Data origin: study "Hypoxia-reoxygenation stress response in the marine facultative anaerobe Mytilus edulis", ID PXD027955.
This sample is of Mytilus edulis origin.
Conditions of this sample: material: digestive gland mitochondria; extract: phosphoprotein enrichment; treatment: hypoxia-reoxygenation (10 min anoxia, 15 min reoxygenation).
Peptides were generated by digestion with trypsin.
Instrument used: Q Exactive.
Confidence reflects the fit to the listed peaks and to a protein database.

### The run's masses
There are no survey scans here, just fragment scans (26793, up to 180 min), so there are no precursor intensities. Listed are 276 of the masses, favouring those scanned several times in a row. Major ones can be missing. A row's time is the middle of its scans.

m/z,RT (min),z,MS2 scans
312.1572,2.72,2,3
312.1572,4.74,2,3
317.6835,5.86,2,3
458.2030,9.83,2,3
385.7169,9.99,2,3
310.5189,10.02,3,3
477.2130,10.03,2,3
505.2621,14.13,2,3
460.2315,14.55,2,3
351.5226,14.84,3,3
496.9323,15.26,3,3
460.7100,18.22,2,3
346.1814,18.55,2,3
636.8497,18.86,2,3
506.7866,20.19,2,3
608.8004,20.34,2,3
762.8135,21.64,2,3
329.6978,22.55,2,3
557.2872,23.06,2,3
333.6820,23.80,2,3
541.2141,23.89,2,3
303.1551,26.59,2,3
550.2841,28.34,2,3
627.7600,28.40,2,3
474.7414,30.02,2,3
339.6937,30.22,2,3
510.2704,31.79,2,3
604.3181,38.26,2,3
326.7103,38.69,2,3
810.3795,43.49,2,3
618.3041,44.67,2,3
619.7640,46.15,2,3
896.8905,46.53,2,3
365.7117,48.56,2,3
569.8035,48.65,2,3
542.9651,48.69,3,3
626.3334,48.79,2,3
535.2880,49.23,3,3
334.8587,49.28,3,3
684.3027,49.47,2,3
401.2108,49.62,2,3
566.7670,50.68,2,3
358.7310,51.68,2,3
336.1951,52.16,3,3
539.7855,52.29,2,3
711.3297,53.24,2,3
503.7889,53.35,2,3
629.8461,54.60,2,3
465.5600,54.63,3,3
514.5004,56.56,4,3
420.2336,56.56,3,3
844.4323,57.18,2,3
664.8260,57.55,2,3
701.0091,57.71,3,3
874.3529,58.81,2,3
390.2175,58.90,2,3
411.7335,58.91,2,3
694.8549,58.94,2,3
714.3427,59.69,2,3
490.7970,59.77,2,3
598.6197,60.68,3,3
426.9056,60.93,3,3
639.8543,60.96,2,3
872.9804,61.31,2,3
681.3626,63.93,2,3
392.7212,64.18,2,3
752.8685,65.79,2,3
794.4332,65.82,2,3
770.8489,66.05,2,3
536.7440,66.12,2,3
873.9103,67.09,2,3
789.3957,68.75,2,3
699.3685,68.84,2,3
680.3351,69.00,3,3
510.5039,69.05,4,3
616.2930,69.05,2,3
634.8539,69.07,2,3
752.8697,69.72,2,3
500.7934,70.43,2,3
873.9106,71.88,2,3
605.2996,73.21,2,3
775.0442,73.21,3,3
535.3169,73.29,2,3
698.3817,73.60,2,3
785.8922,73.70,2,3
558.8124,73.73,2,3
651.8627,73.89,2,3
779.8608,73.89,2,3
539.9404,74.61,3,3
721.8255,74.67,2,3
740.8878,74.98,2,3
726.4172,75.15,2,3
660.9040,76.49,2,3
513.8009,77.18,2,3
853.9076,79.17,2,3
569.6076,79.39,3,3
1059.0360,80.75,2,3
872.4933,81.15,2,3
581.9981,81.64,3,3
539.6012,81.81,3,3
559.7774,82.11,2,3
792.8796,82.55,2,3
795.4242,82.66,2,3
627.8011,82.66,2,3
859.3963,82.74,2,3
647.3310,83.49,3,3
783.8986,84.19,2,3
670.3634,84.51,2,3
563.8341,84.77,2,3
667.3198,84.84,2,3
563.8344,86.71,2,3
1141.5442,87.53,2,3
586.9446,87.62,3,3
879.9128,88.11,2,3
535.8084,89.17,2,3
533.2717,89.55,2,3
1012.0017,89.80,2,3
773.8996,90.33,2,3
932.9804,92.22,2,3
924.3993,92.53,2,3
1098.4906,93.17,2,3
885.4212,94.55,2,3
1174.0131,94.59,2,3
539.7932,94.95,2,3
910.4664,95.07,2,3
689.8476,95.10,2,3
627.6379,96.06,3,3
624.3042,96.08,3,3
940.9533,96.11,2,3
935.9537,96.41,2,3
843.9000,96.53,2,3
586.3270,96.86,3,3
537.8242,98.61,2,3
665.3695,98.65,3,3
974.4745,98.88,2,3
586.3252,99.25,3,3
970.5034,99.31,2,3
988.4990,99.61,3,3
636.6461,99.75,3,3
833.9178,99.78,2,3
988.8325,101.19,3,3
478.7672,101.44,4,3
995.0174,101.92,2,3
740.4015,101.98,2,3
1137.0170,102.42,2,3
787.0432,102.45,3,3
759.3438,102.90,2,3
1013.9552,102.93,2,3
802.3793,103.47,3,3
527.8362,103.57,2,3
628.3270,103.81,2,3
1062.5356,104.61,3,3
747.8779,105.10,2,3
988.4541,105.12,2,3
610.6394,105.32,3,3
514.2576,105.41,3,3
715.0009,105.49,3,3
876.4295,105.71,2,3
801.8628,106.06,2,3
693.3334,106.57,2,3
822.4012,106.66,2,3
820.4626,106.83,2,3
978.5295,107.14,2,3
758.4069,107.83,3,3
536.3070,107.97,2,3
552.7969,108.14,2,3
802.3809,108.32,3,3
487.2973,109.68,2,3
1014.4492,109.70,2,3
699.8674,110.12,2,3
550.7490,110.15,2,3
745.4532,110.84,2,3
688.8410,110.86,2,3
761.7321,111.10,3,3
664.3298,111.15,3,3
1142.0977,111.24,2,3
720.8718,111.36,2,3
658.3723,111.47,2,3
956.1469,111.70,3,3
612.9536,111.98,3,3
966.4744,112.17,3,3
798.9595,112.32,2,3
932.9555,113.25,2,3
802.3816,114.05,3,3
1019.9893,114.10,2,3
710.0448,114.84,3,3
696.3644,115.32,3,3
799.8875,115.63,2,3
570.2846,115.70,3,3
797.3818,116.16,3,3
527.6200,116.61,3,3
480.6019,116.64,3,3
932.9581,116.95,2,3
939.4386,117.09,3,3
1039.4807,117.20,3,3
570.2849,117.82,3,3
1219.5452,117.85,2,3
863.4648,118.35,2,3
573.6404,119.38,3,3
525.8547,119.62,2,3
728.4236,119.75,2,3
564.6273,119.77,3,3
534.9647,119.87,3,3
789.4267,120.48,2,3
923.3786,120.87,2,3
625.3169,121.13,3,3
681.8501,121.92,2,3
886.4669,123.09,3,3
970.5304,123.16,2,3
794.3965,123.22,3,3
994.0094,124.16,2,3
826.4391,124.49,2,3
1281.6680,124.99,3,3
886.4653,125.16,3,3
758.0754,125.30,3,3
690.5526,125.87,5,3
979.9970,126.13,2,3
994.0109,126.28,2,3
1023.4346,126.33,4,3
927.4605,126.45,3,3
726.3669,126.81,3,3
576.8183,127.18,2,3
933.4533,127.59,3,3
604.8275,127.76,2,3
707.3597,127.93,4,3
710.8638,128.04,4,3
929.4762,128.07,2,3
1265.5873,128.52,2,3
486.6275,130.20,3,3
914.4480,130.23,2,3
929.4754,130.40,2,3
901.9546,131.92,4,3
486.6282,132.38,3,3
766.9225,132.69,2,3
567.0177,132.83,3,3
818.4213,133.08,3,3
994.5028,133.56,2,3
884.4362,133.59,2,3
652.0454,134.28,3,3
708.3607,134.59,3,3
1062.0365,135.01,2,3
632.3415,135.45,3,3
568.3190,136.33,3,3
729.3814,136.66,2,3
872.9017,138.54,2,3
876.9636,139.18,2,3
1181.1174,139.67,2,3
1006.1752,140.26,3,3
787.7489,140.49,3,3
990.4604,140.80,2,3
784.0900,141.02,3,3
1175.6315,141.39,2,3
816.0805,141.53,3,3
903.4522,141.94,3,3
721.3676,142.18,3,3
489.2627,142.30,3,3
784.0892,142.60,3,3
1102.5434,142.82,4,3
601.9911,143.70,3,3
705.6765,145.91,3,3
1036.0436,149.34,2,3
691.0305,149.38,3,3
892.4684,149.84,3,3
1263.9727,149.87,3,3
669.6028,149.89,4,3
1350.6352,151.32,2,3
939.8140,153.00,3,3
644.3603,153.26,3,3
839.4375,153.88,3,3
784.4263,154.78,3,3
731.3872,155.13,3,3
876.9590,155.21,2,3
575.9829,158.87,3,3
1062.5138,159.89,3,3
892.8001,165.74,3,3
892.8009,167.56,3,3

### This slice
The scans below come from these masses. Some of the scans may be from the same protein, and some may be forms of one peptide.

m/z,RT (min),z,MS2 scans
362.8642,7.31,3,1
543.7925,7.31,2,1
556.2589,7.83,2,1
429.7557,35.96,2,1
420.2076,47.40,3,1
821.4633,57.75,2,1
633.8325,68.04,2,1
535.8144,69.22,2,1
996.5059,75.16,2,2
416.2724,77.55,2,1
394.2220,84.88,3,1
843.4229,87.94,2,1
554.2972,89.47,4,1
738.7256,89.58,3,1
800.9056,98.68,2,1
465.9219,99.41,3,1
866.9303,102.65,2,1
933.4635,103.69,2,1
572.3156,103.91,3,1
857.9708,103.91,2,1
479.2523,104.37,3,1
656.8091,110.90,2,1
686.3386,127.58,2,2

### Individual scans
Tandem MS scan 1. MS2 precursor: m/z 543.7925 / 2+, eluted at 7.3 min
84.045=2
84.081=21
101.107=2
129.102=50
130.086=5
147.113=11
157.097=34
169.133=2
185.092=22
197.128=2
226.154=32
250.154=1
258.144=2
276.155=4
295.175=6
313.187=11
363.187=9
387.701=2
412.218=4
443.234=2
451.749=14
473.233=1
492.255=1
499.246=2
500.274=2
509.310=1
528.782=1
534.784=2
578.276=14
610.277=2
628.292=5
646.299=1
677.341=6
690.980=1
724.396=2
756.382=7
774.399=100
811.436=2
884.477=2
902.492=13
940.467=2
First choice: SPKPVSQSEK (confident)
Annotated peaks: 84.045 (immonium E-H2O); 84.081 (immonium K-NH3); 101.107 (immonium K); 129.102 (y1-H2O); 130.086 (y1-NH3); 147.113 (y1); 157.097 (a2); 169.133 (PV-CO internal); 185.092 (b2); 197.128 (PV internal); 226.154 (PK internal); 258.144 (y2-H2O); 276.155 (y2); 295.175 (b3-H2O); 313.187 (b3); 363.187 (y3); 387.701 (y7++); 412.218 (PVSQ internal); 443.234 (y8-NH3++); 451.749 (y8++); 473.233 (y4-H2O); 500.274 (y9++); 509.310 (b5); 534.784 (p-H2O++); 578.276 (y5); 628.292 (PVSQSE internal); 677.341 (y6); 724.396 (b7); 756.382 (y7-H2O); 774.399 (y7); 811.436 (b8); 884.477 (y8-H2O); 902.492 (y8); 940.467 (b9)

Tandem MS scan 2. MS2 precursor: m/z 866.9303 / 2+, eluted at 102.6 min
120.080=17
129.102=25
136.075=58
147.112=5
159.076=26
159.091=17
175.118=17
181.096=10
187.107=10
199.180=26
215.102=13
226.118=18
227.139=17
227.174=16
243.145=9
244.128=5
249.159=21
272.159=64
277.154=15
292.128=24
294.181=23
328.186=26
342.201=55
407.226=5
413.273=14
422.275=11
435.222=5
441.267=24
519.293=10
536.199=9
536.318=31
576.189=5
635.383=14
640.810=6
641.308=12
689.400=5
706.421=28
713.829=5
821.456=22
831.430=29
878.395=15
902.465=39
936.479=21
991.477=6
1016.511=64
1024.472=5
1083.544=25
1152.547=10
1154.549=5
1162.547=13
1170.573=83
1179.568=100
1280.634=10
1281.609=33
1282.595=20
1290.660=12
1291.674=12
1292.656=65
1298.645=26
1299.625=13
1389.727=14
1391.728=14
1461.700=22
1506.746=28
First choice: SALYQSFDDAVNKFK (confident)
Annotated peaks: 120.080 (immonium F); 129.102 (y1-H2O); 136.075 (immonium Y); 147.112 (y1); 159.076 (b2); 243.145 (NK internal); 272.159 (b3); 277.154 (y2-NH3); 292.128 (YQ internal); 294.181 (y2); 407.226 (a4); 422.275 (y3); 435.222 (b4); 519.293 (y4-NH3); 536.318 (y4); 635.383 (y5); 640.810 (y11-H2O++); 641.308 (y11-NH3++); 689.400 (y6-NH3); 706.421 (y6); 821.456 (y7); 936.479 (y8); 1083.544 (y9); 1170.573 (y10); 1280.634 (y11-H2O); 1281.609 (y11-NH3); 1298.645 (y11); 1461.700 (y12)

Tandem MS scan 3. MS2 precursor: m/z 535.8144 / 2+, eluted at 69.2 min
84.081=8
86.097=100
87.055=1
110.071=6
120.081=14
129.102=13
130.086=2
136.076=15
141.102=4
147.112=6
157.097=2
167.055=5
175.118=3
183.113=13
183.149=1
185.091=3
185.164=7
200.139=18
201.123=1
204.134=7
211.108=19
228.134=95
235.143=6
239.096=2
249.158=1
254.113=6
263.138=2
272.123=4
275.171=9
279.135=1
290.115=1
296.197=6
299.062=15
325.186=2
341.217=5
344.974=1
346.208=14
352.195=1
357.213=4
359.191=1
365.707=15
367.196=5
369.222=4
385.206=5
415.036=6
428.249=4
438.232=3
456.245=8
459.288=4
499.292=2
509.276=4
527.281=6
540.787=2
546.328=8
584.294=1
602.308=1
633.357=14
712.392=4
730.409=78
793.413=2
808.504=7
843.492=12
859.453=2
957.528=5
First choice: INLPSSLAAGK (confident)
Annotated peaks: 84.081 (immonium K-NH3); 86.097 (immonium L/I); 87.055 (immonium N); 129.102 (y1-H2O); 130.086 (y1-NH3); 147.112 (y1); 157.097 (PS-CO internal); 183.113 (SL-H2O internal); 185.091 (PS internal); 200.139 (a2); 201.123 (SL internal); 204.134 (y2); 211.108 (b2-NH3); 228.134 (b2); 254.113 (PSS-H2O internal); 272.123 (PSS internal); 275.171 (y3); 325.186 (NLP internal); 341.217 (b3); 346.208 (y4); 359.191 (SSLA internal); 365.707 (y8++); 385.206 (LPSS internal); 456.245 (PSSLA internal); 459.288 (y5); 527.281 (PSSLAA internal); 546.328 (y6); 633.357 (y7); 712.392 (y8-H2O); 730.409 (y8); 843.492 (y9); 957.528 (y10)

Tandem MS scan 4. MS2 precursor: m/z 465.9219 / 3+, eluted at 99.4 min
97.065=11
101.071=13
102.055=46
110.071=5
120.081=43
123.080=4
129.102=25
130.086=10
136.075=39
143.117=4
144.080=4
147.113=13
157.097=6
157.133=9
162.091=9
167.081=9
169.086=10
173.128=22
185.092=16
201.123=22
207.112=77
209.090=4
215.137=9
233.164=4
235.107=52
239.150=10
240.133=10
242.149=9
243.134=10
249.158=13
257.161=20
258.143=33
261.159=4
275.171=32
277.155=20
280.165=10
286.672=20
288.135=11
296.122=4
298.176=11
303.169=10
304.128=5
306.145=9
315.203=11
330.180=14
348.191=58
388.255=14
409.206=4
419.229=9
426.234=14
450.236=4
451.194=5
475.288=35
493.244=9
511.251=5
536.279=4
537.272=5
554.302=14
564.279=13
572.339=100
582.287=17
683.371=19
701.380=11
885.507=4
First choice: SFLYAIEPSLQK (confident)
Annotated peaks: 101.071 (immonium Q); 102.055 (immonium E); 120.081 (immonium F); 129.102 (y1-H2O); 130.086 (y1-NH3); 136.075 (immonium Y); 147.113 (y1); 157.097 (PS-CO internal); 167.081 (PS-H2O internal); 173.128 (SL-CO internal); 185.092 (PS internal); 201.123 (SL internal); 207.112 (a2); 215.137 (IE-CO internal); 233.164 (FL-CO internal); 235.107 (b2); 242.149 (LQ internal); 243.134 (IE internal); 249.158 (LY-CO internal); 257.161 (y2-H2O); 258.143 (y2-NH3); 261.159 (FL internal); 275.171 (y2); 277.155 (LY internal); 280.165 (PSL-H2O internal); 286.672 (y5++); 298.176 (PSL internal); 330.180 (b3-H2O); 348.191 (b3); 388.255 (y3); 426.234 (PSLQ internal); 475.288 (y4); 493.244 (b4-H2O); 511.251 (b4); 564.279 (b5-H2O); 572.339 (y5); 582.287 (b5); 683.371 (y6-H2O); 701.380 (y6); 885.507 (y8)

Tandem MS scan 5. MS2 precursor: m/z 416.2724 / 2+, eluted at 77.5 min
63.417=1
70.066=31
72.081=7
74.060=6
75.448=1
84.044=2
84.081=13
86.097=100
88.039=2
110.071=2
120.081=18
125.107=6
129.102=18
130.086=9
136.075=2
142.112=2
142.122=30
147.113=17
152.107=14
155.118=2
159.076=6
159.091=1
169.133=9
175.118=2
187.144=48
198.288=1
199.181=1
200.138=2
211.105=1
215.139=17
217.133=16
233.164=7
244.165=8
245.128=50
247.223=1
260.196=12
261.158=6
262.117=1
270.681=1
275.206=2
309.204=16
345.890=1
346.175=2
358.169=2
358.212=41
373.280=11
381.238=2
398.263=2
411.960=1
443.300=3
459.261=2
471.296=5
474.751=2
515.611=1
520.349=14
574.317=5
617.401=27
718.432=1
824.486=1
First choice: LTPFIIK (fairly confident)
Annotated peaks: 70.066 (immonium P); 74.060 (immonium T); 84.081 (immonium K-NH3); 86.097 (immonium L/I); 120.081 (immonium F); 129.102 (y1-H2O); 130.086 (y1-NH3); 147.113 (y1); 187.144 (a2); 215.139 (b2); 217.133 (PF-CO internal); 233.164 (FI-CO internal); 245.128 (PF internal); 260.196 (y2); 261.158 (FI internal); 309.204 (y5++); 346.175 (TPF internal); 358.212 (PFI internal); 373.280 (y3); 459.261 (b4); 471.296 (PFII internal); 520.349 (y4); 617.401 (y5)

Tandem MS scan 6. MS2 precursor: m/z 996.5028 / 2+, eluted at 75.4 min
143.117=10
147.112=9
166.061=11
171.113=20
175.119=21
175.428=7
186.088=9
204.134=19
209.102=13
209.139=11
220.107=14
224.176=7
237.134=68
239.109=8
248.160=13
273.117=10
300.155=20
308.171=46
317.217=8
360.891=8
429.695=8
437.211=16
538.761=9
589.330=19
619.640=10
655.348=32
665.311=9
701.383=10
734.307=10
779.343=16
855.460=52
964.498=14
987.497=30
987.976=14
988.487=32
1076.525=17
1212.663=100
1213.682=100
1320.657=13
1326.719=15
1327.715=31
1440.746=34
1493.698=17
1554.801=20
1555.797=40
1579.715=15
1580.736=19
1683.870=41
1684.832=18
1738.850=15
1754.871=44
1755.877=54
First choice: VHAENNNPFLTVTHLER isolated at M+1 (fairly confident)
Annotated peaks: 175.119 (y1); 209.102 (HA internal); 209.139 (a2); 237.134 (b2); 308.171 (b3); 429.695 (b8-H2O++); 437.211 (b4); 655.348 (y5); 665.311 (b6); 779.343 (b7); 855.460 (y7); 987.497 (p-NH3++); 1212.663 (y10); 1326.719 (y11); 1327.715 (y11 isotope); 1440.746 (y12); 1554.801 (y13); 1555.797 (y13 isotope); 1683.870 (y14); 1754.871 (y15); 1755.877 (y15 isotope)

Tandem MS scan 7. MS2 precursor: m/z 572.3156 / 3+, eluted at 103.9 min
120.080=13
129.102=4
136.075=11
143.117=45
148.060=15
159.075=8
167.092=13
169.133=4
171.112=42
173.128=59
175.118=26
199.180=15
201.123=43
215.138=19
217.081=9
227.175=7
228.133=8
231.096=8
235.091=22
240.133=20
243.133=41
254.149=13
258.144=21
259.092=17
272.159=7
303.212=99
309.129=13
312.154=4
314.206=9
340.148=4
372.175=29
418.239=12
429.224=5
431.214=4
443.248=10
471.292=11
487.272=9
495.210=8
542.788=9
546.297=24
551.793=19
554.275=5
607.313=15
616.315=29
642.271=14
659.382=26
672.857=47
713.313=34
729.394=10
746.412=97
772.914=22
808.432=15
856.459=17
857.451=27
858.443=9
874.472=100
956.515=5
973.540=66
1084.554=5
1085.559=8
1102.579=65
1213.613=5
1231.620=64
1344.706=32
First choice: VASILEEVQSLQDKR (confident)
Annotated peaks: 143.117 (a2); 159.075 (AS internal); 171.112 (b2); 173.128 (SI-CO internal); 175.118 (y1); 199.180 (IL-CO internal); 201.123 (SI internal); 215.138 (LE-CO internal); 227.175 (IL internal); 228.133 (VQ internal); 231.096 (EE-CO internal); 240.133 (b3-H2O); 243.133 (LE internal); 254.149 (ASI-H2O internal); 258.144 (b3); 259.092 (EE internal); 272.159 (ASI internal); 303.212 (y2); 314.206 (SIL internal); 372.175 (LEE internal); 418.239 (y3); 429.224 (y7-NH3++); 443.248 (SILE internal); 487.272 (y8++); 542.788 (y9-H2O++); 546.297 (y4); 551.793 (y9++); 607.313 (y10-H2O++); 616.315 (y10++); 659.382 (y5); 672.857 (y11++); 729.394 (y12++); 746.412 (y6); 772.914 (y13++); 808.432 (y14++); 856.459 (y7-H2O); 857.451 (y7-NH3); 874.472 (y7); 956.515 (y8-NH3); 973.540 (y8); 1085.559 (y9-NH3); 1102.579 (y9); 1213.613 (y10-H2O); 1231.620 (y10); 1344.706 (y11)

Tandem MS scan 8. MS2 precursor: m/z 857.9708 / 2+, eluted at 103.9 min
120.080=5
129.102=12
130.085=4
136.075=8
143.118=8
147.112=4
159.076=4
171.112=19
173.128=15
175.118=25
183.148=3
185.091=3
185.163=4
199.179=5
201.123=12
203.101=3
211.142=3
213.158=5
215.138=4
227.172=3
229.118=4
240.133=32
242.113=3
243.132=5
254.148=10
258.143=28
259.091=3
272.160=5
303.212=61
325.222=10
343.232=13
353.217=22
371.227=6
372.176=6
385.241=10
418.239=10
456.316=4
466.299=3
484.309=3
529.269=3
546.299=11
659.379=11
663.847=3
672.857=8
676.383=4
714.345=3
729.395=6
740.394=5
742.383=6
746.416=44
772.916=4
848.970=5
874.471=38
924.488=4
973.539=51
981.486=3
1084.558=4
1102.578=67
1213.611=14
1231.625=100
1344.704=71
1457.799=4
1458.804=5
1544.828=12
The same neutral mass as scan 7, at another charge and at about the same time. The peaks in common include that scan's y7, y8, y9, y10, y11, y11++, y12++ and y13++.
First choice: VASILEEVQSLQDKR (confident)
Annotated peaks: 143.118 (a2); 159.076 (AS internal); 171.112 (b2); 173.128 (SI-CO internal); 175.118 (y1); 199.179 (IL-CO internal); 201.123 (SI internal); 215.138 (LE-CO internal); 227.172 (IL internal); 229.118 (EV internal); 240.133 (b3-H2O); 243.132 (LE internal); 254.148 (ASI-H2O internal); 258.143 (b3); 259.091 (EE internal); 272.160 (ASI internal); 303.212 (y2); 343.232 (a4); 353.217 (b4-H2O); 371.227 (b4); 372.176 (LEE internal); 385.241 (ASIL internal); 418.239 (y3); 456.316 (a5); 466.299 (b5-H2O); 484.309 (b5); 529.269 (y4-NH3); 546.299 (y4); 659.379 (y5); 663.847 (y11-H2O++); 672.857 (y11++); 729.395 (y12++); 746.416 (y6); 772.916 (y13++); 848.970 (p-H2O++); 874.471 (y7); 973.539 (y8); 1102.578 (y9); 1213.611 (y10-H2O); 1231.625 (y10); 1344.704 (y11); 1457.799 (y12); 1458.804 (y12 isotope); 1544.828 (y13)

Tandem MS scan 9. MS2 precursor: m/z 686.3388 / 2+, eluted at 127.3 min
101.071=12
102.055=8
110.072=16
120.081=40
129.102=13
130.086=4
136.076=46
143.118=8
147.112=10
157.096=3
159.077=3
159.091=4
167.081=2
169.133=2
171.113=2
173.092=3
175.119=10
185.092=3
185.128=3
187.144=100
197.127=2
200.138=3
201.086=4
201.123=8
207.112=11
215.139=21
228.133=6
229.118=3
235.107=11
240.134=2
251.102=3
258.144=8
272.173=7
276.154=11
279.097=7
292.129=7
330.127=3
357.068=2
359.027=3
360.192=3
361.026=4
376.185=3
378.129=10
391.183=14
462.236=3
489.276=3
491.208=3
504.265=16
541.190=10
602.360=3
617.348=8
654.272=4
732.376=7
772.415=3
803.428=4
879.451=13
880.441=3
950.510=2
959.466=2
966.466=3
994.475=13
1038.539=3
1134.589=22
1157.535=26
First choice: TLYDFDILDEK (confident)
Annotated peaks: 102.055 (immonium E); 120.081 (immonium F); 129.102 (y1-H2O); 130.086 (y1-NH3); 136.076 (immonium Y); 147.112 (y1); 187.144 (a2); 197.127 (b2-H2O); 201.123 (DI-CO internal); 215.139 (b2); 229.118 (DI internal); 251.102 (YD-CO internal); 258.144 (y2-H2O); 276.154 (y2); 279.097 (YD internal); 360.192 (b3-H2O); 376.185 (FDI internal); 378.129 (DFD internal); 391.183 (y3); 504.265 (y4); 541.190 (YDFD internal); 617.348 (y5); 732.376 (y6); 879.451 (y7); 994.475 (y8); 1157.535 (y9)

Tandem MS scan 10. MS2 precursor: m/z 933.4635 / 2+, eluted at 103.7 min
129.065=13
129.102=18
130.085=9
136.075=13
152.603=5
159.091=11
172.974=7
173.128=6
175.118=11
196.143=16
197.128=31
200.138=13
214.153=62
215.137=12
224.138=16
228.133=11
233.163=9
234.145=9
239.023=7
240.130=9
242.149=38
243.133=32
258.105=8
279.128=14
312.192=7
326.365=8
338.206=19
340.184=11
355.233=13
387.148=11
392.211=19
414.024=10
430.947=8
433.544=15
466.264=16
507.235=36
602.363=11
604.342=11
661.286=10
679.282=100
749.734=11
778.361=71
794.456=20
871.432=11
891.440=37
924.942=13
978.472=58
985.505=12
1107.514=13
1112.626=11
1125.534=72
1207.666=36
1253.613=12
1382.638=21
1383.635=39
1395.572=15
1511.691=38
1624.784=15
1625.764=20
First choice: QILEEQFSIVGDDGTSK (confident)
Annotated peaks: 129.102 (y1-H2O); 130.085 (y1-NH3); 214.153 (a2); 215.137 (LE-CO internal); 224.138 (b2-H2O); 234.145 (y2); 242.149 (b2); 243.133 (LE internal); 258.105 (EQ internal); 338.206 (b3-NH3); 355.233 (b3); 387.148 (EEQ internal); 392.211 (y4); 466.264 (b4-H2O); 507.235 (y5); 661.286 (y7-H2O); 679.282 (y7); 778.361 (y8); 871.432 (b7-NH3); 891.440 (y9); 924.942 (p-NH3++); 978.472 (y10); 1107.514 (y11-H2O); 1125.534 (y11); 1253.613 (y12); 1382.638 (y13); 1511.691 (y14); 1624.784 (y15)

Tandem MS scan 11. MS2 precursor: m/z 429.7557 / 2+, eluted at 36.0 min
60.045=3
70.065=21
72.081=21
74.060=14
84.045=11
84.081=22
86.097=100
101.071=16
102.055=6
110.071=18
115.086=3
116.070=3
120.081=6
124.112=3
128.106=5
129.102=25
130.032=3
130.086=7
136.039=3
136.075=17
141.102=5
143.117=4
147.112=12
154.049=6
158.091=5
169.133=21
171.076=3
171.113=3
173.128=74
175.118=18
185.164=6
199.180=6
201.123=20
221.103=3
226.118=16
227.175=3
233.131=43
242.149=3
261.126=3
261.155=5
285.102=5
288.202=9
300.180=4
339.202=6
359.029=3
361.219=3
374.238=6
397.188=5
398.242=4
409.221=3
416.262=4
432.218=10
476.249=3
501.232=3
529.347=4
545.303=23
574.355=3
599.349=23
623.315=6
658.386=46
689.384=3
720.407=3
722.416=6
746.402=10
First choice: TVILQER (fairly confident)
Annotated peaks: 72.081 (immonium V); 74.060 (a1); 84.045 (immonium E-H2O); 86.097 (immonium L/I); 101.071 (immonium Q); 102.055 (immonium E); 158.091 (y1-NH3); 173.128 (a2); 175.118 (y1); 199.180 (IL-CO internal); 201.123 (b2); 227.175 (IL internal); 242.149 (LQ internal); 432.218 (y3); 545.303 (y4); 658.386 (y5)

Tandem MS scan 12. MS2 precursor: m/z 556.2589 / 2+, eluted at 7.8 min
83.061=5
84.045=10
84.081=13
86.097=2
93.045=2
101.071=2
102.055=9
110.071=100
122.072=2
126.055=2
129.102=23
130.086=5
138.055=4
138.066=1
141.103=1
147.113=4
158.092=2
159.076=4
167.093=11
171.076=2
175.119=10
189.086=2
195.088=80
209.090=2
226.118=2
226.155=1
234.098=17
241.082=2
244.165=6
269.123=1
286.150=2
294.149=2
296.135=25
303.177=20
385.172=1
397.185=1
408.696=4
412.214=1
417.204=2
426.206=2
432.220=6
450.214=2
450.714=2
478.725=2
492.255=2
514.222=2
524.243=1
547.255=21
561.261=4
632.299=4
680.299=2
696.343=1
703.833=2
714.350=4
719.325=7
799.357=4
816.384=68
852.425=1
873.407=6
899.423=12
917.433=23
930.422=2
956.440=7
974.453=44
First choice: HGTPSAEEQR (confident)
Annotated peaks: 84.045 (immonium E-H2O); 101.071 (immonium Q); 102.055 (immonium E); 110.071 (immonium H); 158.092 (y1-NH3); 159.076 (GT internal); 167.093 (a2); 175.119 (y1); 195.088 (b2); 286.150 (y2-NH3); 296.135 (b3); 303.177 (y2); 385.172 (PSAE internal); 408.696 (y7++); 432.220 (y3); 450.214 (y8-H2O++); 450.714 (y8-H2O++ isotope); 478.725 (y9-H2O++); 547.255 (p-H2O++); 561.261 (y4); 632.299 (y5); 680.299 (b7); 719.325 (y6); 799.357 (y7-NH3); 816.384 (y7); 899.423 (y8-H2O); 917.433 (y8); 956.440 (y9-H2O); 974.453 (y9)

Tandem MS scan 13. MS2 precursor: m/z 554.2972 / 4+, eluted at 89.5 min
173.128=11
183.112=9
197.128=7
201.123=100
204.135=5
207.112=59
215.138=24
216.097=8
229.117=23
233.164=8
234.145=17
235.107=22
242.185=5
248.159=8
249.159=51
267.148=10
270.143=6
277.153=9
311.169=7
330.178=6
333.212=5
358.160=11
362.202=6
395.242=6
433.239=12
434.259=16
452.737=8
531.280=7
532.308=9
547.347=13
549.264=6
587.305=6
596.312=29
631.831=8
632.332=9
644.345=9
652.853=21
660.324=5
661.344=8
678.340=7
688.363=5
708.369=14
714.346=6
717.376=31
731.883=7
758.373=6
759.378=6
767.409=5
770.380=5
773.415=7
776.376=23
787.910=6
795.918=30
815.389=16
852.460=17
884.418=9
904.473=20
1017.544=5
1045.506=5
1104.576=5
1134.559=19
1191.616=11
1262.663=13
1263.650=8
First choice: YLSFIGASIKDDDNKLTVSK (confident)
Annotated peaks: 216.097 (GAS internal); 234.145 (y2); 249.159 (a2); 277.153 (b2); 333.212 (y3); 395.242 (y7++); 434.259 (y4); 547.347 (y5); 631.831 (y11++); 632.332 (y11++ isotope); 688.363 (y12++); 731.883 (y13++); 767.409 (y14++); 795.918 (y15++); 852.460 (y16++); 1017.544 (y19-NH3++); 1134.559 (y10); 1262.663 (y11)

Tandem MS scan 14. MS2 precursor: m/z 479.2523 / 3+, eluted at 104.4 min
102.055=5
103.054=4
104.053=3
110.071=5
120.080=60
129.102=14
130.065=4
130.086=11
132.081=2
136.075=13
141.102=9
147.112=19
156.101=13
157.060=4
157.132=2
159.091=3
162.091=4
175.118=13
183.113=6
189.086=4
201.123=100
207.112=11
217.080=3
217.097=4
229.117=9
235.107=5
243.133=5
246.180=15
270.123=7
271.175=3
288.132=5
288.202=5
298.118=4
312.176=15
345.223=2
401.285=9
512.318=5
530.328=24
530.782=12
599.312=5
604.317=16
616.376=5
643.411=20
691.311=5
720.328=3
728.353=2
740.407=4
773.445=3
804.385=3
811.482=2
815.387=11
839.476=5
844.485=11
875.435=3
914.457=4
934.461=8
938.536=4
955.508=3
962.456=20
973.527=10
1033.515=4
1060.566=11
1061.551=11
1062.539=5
First choice: DIFSEAERLEVK (confident)
Annotated peaks: 102.055 (immonium E); 120.080 (immonium F); 129.102 (y1-H2O); 130.086 (y1-NH3); 147.112 (y1); 189.086 (SE-CO internal); 201.123 (a2); 207.112 (FS-CO internal); 217.080 (SE internal); 217.097 (FS-H2O internal); 229.117 (b2); 235.107 (FS internal); 243.133 (LE internal); 246.180 (y2); 530.782 (y9++); 604.317 (y10++); 773.445 (y6); 844.485 (y7); 955.508 (y8-H2O); 973.527 (y8); 1060.566 (y9)

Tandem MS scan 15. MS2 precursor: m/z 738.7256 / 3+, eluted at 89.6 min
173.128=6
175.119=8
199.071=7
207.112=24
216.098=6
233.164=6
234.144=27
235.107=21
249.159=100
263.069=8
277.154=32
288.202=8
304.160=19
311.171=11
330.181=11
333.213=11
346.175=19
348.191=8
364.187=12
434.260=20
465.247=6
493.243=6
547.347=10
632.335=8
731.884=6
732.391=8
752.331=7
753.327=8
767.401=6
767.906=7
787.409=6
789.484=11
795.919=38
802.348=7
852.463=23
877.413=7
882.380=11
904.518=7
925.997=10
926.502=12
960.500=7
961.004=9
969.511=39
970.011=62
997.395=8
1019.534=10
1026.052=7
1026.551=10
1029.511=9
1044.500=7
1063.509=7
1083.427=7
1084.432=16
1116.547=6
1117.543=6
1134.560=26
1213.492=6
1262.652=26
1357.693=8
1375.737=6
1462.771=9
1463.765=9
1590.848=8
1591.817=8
The same neutral mass as scan 13, at another charge and at about the same time. The peaks in common include scan 13's y4, y5, y10, y11, y13++, y14++, y15++ and y16++.
First choice: YLSFIGASIKDDDNKLTVSK (confident)
Annotated peaks: 207.112 (SF-CO internal); 216.098 (GAS internal); 234.144 (y2); 235.107 (SF internal); 249.159 (a2); 277.154 (b2); 330.181 (LSF-H2O internal); 333.213 (y3); 346.175 (b3-H2O); 348.191 (LSF internal); 364.187 (b3); 434.260 (y4); 493.243 (b4-H2O); 547.347 (y5); 731.884 (y13++); 732.391 (y13++ isotope); 767.401 (y14++); 767.906 (y14++ isotope); 787.409 (y15-NH3++); 789.484 (y7); 795.919 (y15++); 852.463 (y16++); 904.518 (y8); 925.997 (y17++); 926.502 (y17++ isotope); 960.500 (y18-H2O++); 961.004 (y18-NH3++); 969.511 (y18++); 970.011 (y18++ isotope); 1019.534 (y9); 1026.052 (y19++); 1026.551 (y19++ isotope); 1116.547 (y10-H2O); 1117.543 (y10-NH3); 1134.560 (y10); 1262.652 (y11); 1375.737 (y12); 1462.771 (y13); 1463.765 (y13 isotope); 1590.848 (y15)

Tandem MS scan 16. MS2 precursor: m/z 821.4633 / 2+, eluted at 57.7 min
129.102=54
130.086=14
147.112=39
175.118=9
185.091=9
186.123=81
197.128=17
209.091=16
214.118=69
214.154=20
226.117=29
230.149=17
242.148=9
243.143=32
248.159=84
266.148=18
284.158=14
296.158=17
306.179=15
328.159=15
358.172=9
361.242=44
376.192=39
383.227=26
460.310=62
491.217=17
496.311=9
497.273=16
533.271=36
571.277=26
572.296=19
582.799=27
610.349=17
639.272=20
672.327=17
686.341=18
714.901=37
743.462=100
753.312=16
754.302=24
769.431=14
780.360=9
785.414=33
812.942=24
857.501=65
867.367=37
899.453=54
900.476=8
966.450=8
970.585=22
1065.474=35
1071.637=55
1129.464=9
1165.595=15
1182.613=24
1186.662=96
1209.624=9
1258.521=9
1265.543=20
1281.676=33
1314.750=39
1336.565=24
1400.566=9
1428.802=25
First choice: NVNKDTINPSVVITK (confident)
Annotated peaks: 129.102 (y1-H2O); 130.086 (y1-NH3); 147.112 (y1); 185.091 (PS internal); 186.123 (a2); 214.118 (b2); 230.149 (y2-H2O); 243.143 (NK internal); 248.159 (y2); 266.148 (PSV-H2O internal); 284.158 (PSV internal); 328.159 (b3); 358.172 (NKD internal); 361.242 (y3); 383.227 (PSVV internal); 460.310 (y4); 496.311 (PSVVI internal); 533.271 (b10-H2O++); 571.277 (b5); 582.799 (b11-H2O++); 672.327 (b6); 714.901 (y13++); 743.462 (y7); 785.414 (b7); 812.942 (p-NH3++); 857.501 (y8); 899.453 (b8); 970.585 (y9); 1071.637 (y10); 1182.613 (b11); 1186.662 (y11); 1281.676 (b12); 1314.750 (y12); 1428.802 (y13)

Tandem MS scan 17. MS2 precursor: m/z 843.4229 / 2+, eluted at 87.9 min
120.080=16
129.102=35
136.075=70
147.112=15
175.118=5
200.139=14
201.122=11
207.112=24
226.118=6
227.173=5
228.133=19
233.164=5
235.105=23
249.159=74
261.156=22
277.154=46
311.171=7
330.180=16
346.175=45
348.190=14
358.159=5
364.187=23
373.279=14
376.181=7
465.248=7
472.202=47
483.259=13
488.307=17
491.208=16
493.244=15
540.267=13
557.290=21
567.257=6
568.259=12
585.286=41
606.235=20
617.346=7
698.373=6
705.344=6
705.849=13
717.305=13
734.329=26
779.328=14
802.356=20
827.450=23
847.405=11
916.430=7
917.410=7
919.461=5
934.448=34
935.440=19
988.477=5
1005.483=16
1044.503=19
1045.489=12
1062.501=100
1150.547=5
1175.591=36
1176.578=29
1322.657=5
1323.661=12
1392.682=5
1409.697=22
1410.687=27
Relative to scan 15, this peptide measures about 528.32 Da lighter. Shared peaks include scan 15's b2 and b3. Moved by the same mass: that scan's y7 to 261.156 (y2 here), y9 to 491.208 (y4 here), y10 to 606.235 (y5 here), y11 to 734.329 (y6 here), y12 to 847.405 (y7 here).
First choice: YLSFIGASIKDDDNK (confident)
Annotated peaks: 120.080 (immonium F); 129.102 (y1-H2O); 136.075 (immonium Y); 147.112 (y1); 201.122 (LS internal); 207.112 (SF-CO internal); 235.105 (SF internal); 249.159 (a2); 261.156 (y2); 277.154 (b2); 330.180 (LSF-H2O internal); 346.175 (b3-H2O); 348.190 (LSF internal); 364.187 (b3); 376.181 (y3); 491.208 (y4); 493.244 (b4-H2O); 606.235 (y5); 705.344 (y13++); 717.305 (y6-NH3); 734.329 (y6); 847.405 (y7); 916.430 (y8-H2O); 917.410 (y8-NH3); 934.448 (y8); 1005.483 (y9); 1044.503 (y10-H2O); 1045.489 (y10-NH3); 1062.501 (y10); 1175.591 (y11); 1322.657 (y12); 1392.682 (y13-NH3); 1409.697 (y13)

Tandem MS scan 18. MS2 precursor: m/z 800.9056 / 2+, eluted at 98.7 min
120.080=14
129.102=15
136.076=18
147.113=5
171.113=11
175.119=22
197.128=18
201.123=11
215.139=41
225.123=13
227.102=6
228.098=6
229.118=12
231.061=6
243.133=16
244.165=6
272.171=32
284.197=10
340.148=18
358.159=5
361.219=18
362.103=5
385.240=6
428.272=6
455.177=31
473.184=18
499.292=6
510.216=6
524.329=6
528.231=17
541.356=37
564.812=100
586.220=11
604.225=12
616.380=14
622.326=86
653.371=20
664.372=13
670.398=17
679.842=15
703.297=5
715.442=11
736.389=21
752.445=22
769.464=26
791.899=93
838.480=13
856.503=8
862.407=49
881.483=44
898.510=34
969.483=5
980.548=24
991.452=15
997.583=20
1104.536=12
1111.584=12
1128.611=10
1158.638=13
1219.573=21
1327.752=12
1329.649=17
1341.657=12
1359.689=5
First choice: ELDDMVEVELRPR (confident)
Annotated peaks: 175.119 (y1); 201.123 (LD-CO internal); 215.139 (a2); 225.123 (b2-H2O); 229.118 (LD internal); 231.061 (DD internal); 243.133 (b2); 272.171 (y2); 340.148 (b3-H2O); 358.159 (b3); 362.103 (DDM internal); 385.240 (y6++); 428.272 (y3); 455.177 (b4-H2O); 473.184 (b4); 499.292 (y8++); 524.329 (y4-NH3); 541.356 (y4); 564.812 (y9++); 586.220 (b5-H2O); 604.225 (b5); 622.326 (y10++); 653.371 (y5-NH3); 670.398 (y5); 679.842 (y11++); 703.297 (b6); 736.389 (y12++); 752.445 (y6-NH3); 769.464 (y6); 791.899 (p-H2O++); 881.483 (y7-NH3); 898.510 (y7); 980.548 (y8-NH3); 997.583 (y8); 1111.584 (y9-NH3); 1128.611 (y9); 1341.657 (y11-NH3)
Probably mixed in: AVLVDLEPGTMDSVR (2+, m/z 801.41): 171.113 (b2); 284.197 (b3); 361.219 (y3); 862.407 (y8); 991.452 (y9); 1104.536 (y10)

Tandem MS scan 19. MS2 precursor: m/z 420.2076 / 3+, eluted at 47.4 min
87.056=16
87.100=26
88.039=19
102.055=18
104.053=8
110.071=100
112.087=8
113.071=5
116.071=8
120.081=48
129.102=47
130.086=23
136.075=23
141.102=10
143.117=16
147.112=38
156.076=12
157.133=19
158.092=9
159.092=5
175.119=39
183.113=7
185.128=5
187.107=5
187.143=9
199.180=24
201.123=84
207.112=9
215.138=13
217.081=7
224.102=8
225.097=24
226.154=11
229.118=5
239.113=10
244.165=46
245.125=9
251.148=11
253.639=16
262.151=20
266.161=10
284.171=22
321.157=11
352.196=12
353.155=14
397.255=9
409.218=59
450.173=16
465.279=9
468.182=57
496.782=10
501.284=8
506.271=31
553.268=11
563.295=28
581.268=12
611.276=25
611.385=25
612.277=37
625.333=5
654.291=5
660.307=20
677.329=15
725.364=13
First choice: HSGADLNGPFSR isolated at M+1 (confident)
Annotated peaks: 87.056 (immonium N); 88.039 (immonium D); 110.071 (immonium H); 112.087 (immonium R-NH3); 120.081 (immonium F); 158.092 (y1-NH3); 175.119 (y1); 201.123 (DL-CO internal); 225.097 (b2); 229.118 (DL internal); 245.125 (y2-NH3); 253.639 (y4++); 262.151 (y2); 353.155 (b4); 409.218 (y3); 450.173 (b5-H2O); 468.182 (b5); 506.271 (y4); 553.268 (a6); 563.295 (y5); 581.268 (b6); 660.307 (y6-NH3); 677.329 (y6)

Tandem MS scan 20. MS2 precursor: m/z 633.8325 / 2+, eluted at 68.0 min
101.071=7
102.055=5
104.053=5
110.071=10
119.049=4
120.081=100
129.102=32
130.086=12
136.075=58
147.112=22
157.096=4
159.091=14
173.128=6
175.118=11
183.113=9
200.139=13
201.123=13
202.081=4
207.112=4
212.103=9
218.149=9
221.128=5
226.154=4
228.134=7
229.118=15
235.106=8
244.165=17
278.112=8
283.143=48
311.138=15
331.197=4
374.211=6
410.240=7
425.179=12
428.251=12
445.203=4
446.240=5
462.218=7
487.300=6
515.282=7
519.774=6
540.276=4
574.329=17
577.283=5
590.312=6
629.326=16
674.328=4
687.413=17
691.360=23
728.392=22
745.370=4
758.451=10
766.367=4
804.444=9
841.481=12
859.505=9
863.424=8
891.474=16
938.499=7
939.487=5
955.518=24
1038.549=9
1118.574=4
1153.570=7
First choice: LDFSITKDEAK (confident)
Annotated peaks: 102.055 (immonium E); 120.081 (immonium F); 129.102 (y1-H2O); 130.086 (y1-NH3); 147.112 (y1); 200.139 (y2-H2O); 201.123 (a2); 218.149 (y2); 229.118 (b2); 445.203 (b4-H2O); 446.240 (y8++); 462.218 (y4); 519.774 (y9++); 577.283 (y10++); 590.312 (y5); 674.328 (y6-NH3); 691.360 (y6); 804.444 (y7); 891.474 (y8); 1038.549 (y9); 1153.570 (y10)

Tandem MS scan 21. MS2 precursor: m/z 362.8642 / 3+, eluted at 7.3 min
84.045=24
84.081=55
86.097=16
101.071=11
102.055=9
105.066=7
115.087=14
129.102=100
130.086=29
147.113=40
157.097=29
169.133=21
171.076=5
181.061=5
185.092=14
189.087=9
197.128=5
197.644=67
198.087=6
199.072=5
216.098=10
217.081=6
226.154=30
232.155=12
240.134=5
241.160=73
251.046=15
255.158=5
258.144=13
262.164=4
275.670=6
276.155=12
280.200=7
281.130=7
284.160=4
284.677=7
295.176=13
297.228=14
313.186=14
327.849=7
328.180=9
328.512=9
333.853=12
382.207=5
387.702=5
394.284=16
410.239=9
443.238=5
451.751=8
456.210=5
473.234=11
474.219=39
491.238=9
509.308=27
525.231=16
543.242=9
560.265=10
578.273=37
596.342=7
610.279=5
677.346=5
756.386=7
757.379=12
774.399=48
The same neutral mass as scan 1, in a different charge state and at about the same time. Recurring here: scan 1's b5, y1, y2, y5, y6, y7, y7++ and y8++.
First choice: SPKPVSQSEK (confident)
Annotated peaks: 84.045 (immonium E-H2O); 84.081 (immonium K-NH3); 101.071 (immonium Q); 102.055 (immonium E); 129.102 (y1-H2O); 130.086 (y1-NH3); 147.113 (y1); 157.097 (b3++); 185.092 (b2); 255.158 (b5++); 258.144 (y2-H2O); 276.155 (y2); 281.130 (y5-NH3++); 284.160 (PVS internal); 295.176 (b3-H2O); 313.186 (b3); 333.853 (y9+++); 387.702 (y7++); 410.239 (b4); 443.238 (y8-NH3++); 451.751 (y8++); 473.234 (y4-H2O); 474.219 (y4-NH3); 509.308 (b5); 560.265 (y5-H2O); 578.273 (y5); 596.342 (b6); 677.346 (y6); 756.386 (y7-H2O); 757.379 (y7-NH3); 774.399 (y7)

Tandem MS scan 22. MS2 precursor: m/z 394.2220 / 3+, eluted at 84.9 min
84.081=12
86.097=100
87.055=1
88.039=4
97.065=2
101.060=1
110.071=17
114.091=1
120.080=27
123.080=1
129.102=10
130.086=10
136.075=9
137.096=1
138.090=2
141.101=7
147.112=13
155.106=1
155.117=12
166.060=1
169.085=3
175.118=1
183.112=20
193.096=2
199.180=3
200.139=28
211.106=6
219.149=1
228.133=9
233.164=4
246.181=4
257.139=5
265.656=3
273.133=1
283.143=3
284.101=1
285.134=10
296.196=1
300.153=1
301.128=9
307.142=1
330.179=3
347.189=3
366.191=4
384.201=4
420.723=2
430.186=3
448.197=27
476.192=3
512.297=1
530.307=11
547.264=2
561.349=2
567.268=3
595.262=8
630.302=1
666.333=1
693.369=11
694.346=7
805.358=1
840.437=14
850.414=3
First choice: LNIFYHFVK (confident)
Annotated peaks: 84.081 (immonium K-NH3); 86.097 (immonium L/I); 87.055 (immonium N); 110.071 (immonium H); 120.080 (immonium F); 129.102 (y1-H2O); 130.086 (y1-NH3); 136.075 (immonium Y); 147.112 (y1); 200.139 (a2); 211.106 (b2-NH3); 228.133 (b2); 246.181 (y2); 257.139 (HF-CO internal); 265.656 (y4++); 273.133 (YH-CO internal); 285.134 (HF internal); 301.128 (YH internal); 347.189 (y5++); 384.201 (HFV internal); 420.723 (y6++); 448.197 (FYH internal); 512.297 (y4-H2O); 530.307 (y4); 547.264 (YHFV internal); 595.262 (FYHF internal); 693.369 (y5); 840.437 (y6)

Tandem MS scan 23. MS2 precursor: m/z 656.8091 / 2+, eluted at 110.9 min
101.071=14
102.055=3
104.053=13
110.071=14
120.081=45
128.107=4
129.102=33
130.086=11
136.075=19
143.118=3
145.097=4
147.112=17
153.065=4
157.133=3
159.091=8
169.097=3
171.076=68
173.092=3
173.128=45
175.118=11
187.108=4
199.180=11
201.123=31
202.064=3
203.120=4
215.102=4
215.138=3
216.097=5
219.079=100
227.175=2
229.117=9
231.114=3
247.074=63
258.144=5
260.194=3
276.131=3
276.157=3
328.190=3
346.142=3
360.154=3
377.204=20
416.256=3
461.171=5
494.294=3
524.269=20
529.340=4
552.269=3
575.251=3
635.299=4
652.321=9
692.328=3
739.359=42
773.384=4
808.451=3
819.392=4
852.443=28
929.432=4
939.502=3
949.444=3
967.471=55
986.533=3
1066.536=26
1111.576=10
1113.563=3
First choice: DMVDLSQFTEK (confident)
Annotated peaks: 101.071 (immonium Q); 102.055 (immonium E); 104.053 (immonium M); 120.081 (immonium F); 129.102 (y1-H2O); 130.086 (y1-NH3); 147.112 (y1); 173.128 (LS-CO internal); 187.108 (VD-CO internal); 201.123 (LS internal); 203.120 (MV-CO internal); 215.102 (VD internal); 216.097 (SQ internal); 219.079 (a2); 229.117 (DL internal); 231.114 (MV internal); 247.074 (b2); 258.144 (y2-H2O); 276.131 (QF internal); 276.157 (y2); 346.142 (b3); 377.204 (y3); 461.171 (b4); 524.269 (y4); 635.299 (y5-NH3); 652.321 (y5); 739.359 (y6); 852.443 (y7); 967.471 (y8); 1066.536 (y9)

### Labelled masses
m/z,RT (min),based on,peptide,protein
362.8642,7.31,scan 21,SPKPVSQSEK,Dolichyl-diphosphooligosaccharide--protein glycosyltransferase subunit 1 (A0A8S3R481)
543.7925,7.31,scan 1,SPKPVSQSEK,Dolichyl-diphosphooligosaccharide--protein glycosyltransferase subunit 1 (A0A8S3R481)
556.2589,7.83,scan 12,HGTPSAEEQR,SRPR (A0A8S3TVZ5)
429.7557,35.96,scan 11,TVILQER,SRPR (A0A8S3TVZ5)
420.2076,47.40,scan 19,HSGADLNGPFSR isolated at M+1,Dolichyl-diphosphooligosaccharide--protein glycosyltransferase subunit 1 (A0A8S3R481)
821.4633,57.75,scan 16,NVNKDTINPSVVITK,Dolichyl-diphosphooligosaccharide--protein glycosyltransferase subunit 1 (A0A8S3R481)
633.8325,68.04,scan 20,LDFSITKDEAK,Dolichyl-diphosphooligosaccharide--protein glycosyltransferase subunit 1 (A0A8S3R481)
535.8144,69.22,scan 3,INLPSSLAAGK,Dolichyl-diphosphooligosaccharide--protein glycosyltransferase subunit 1 (A0A8S3R481)
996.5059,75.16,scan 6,VHAENNNPFLTVTHLER isolated at M+1,Dolichyl-diphosphooligosaccharide--protein glycosyltransferase subunit 1 (A0A8S3R481)
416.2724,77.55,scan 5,LTPFIIK,Eukaryotic translation initiation factor 5 (A0A8S3QMP5)
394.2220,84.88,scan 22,LNIFYHFVK,Eukaryotic translation initiation factor 5 (A0A8S3QMP5)
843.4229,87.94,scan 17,YLSFIGASIKDDDNK,Dolichyl-diphosphooligosaccharide--protein glycosyltransferase subunit 1 (A0A8S3R481)
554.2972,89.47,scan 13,YLSFIGASIKDDDNKLTVSK,Dolichyl-diphosphooligosaccharide--protein glycosyltransferase subunit 1 (A0A8S3R481)
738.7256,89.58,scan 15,YLSFIGASIKDDDNKLTVSK,Dolichyl-diphosphooligosaccharide--protein glycosyltransferase subunit 1 (A0A8S3R481)
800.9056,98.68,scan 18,ELDDMVEVELRPR,Dolichyl-diphosphooligosaccharide--protein glycosyltransferase subunit 1 (A0A8S3R481)
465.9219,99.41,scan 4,SFLYAIEPSLQK,Dolichyl-diphosphooligosaccharide--protein glycosyltransferase subunit 1 (A0A8S3R481)
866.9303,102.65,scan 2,SALYQSFDDAVNKFK,Dolichyl-diphosphooligosaccharide--protein glycosyltransferase subunit 1 (A0A8S3R481)
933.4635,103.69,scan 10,QILEEQFSIVGDDGTSK,PAT complex subunit CCDC47 (A0A8S3QXI2)
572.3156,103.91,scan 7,VASILEEVQSLQDKR,Dolichyl-diphosphooligosaccharide--protein glycosyltransferase subunit 1 (A0A8S3R481)
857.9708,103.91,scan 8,VASILEEVQSLQDKR,Dolichyl-diphosphooligosaccharide--protein glycosyltransferase subunit 1 (A0A8S3R481)
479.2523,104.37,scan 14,DIFSEAERLEVK,Eukaryotic translation initiation factor 5 (A0A8S3QMP5)
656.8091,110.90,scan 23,DMVDLSQFTEK,PAT complex subunit CCDC47 (A0A8S3QXI2)
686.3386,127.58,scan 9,TLYDFDILDEK,Eukaryotic translation initiation factor 5 (A0A8S3QMP5)

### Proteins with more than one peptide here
- Scans 1, 2, 3, 4, 6, 7, 8, 13, 15, 16, 17, 18, 19, 20 and 21: 12 peptides of Dolichyl-diphosphooligosaccharide--protein glycosyltransferase subunit 1 (MEDL_18296, A0A8S3R481). These scans cover residues 576-590, 620-651, 665-675, 723-732, 752-768, 788-799, 842-854, 994-1004 and 1010-1039 of its 1088 residues.
- Scans 5, 9, 14 and 22: 4 peptides of Eukaryotic translation initiation factor 5 (MEDL_11671, A0A8S3QMP5). These scans cover residues 141-147, 254-262, 277-288 and 354-364 of its 440 residues.
- Scans 10 and 23: 2 peptides of PAT complex subunit CCDC47 (MEDL_14961, A0A8S3QXI2). These scans cover residues 32-48 and 133-143 of its 335 residues.
- Scans 11 and 12: 2 peptides of SRPR (MEDL_50233, A0A8S3TVZ5). These scans cover residues 35-41 and 268-277 of its 596 residues.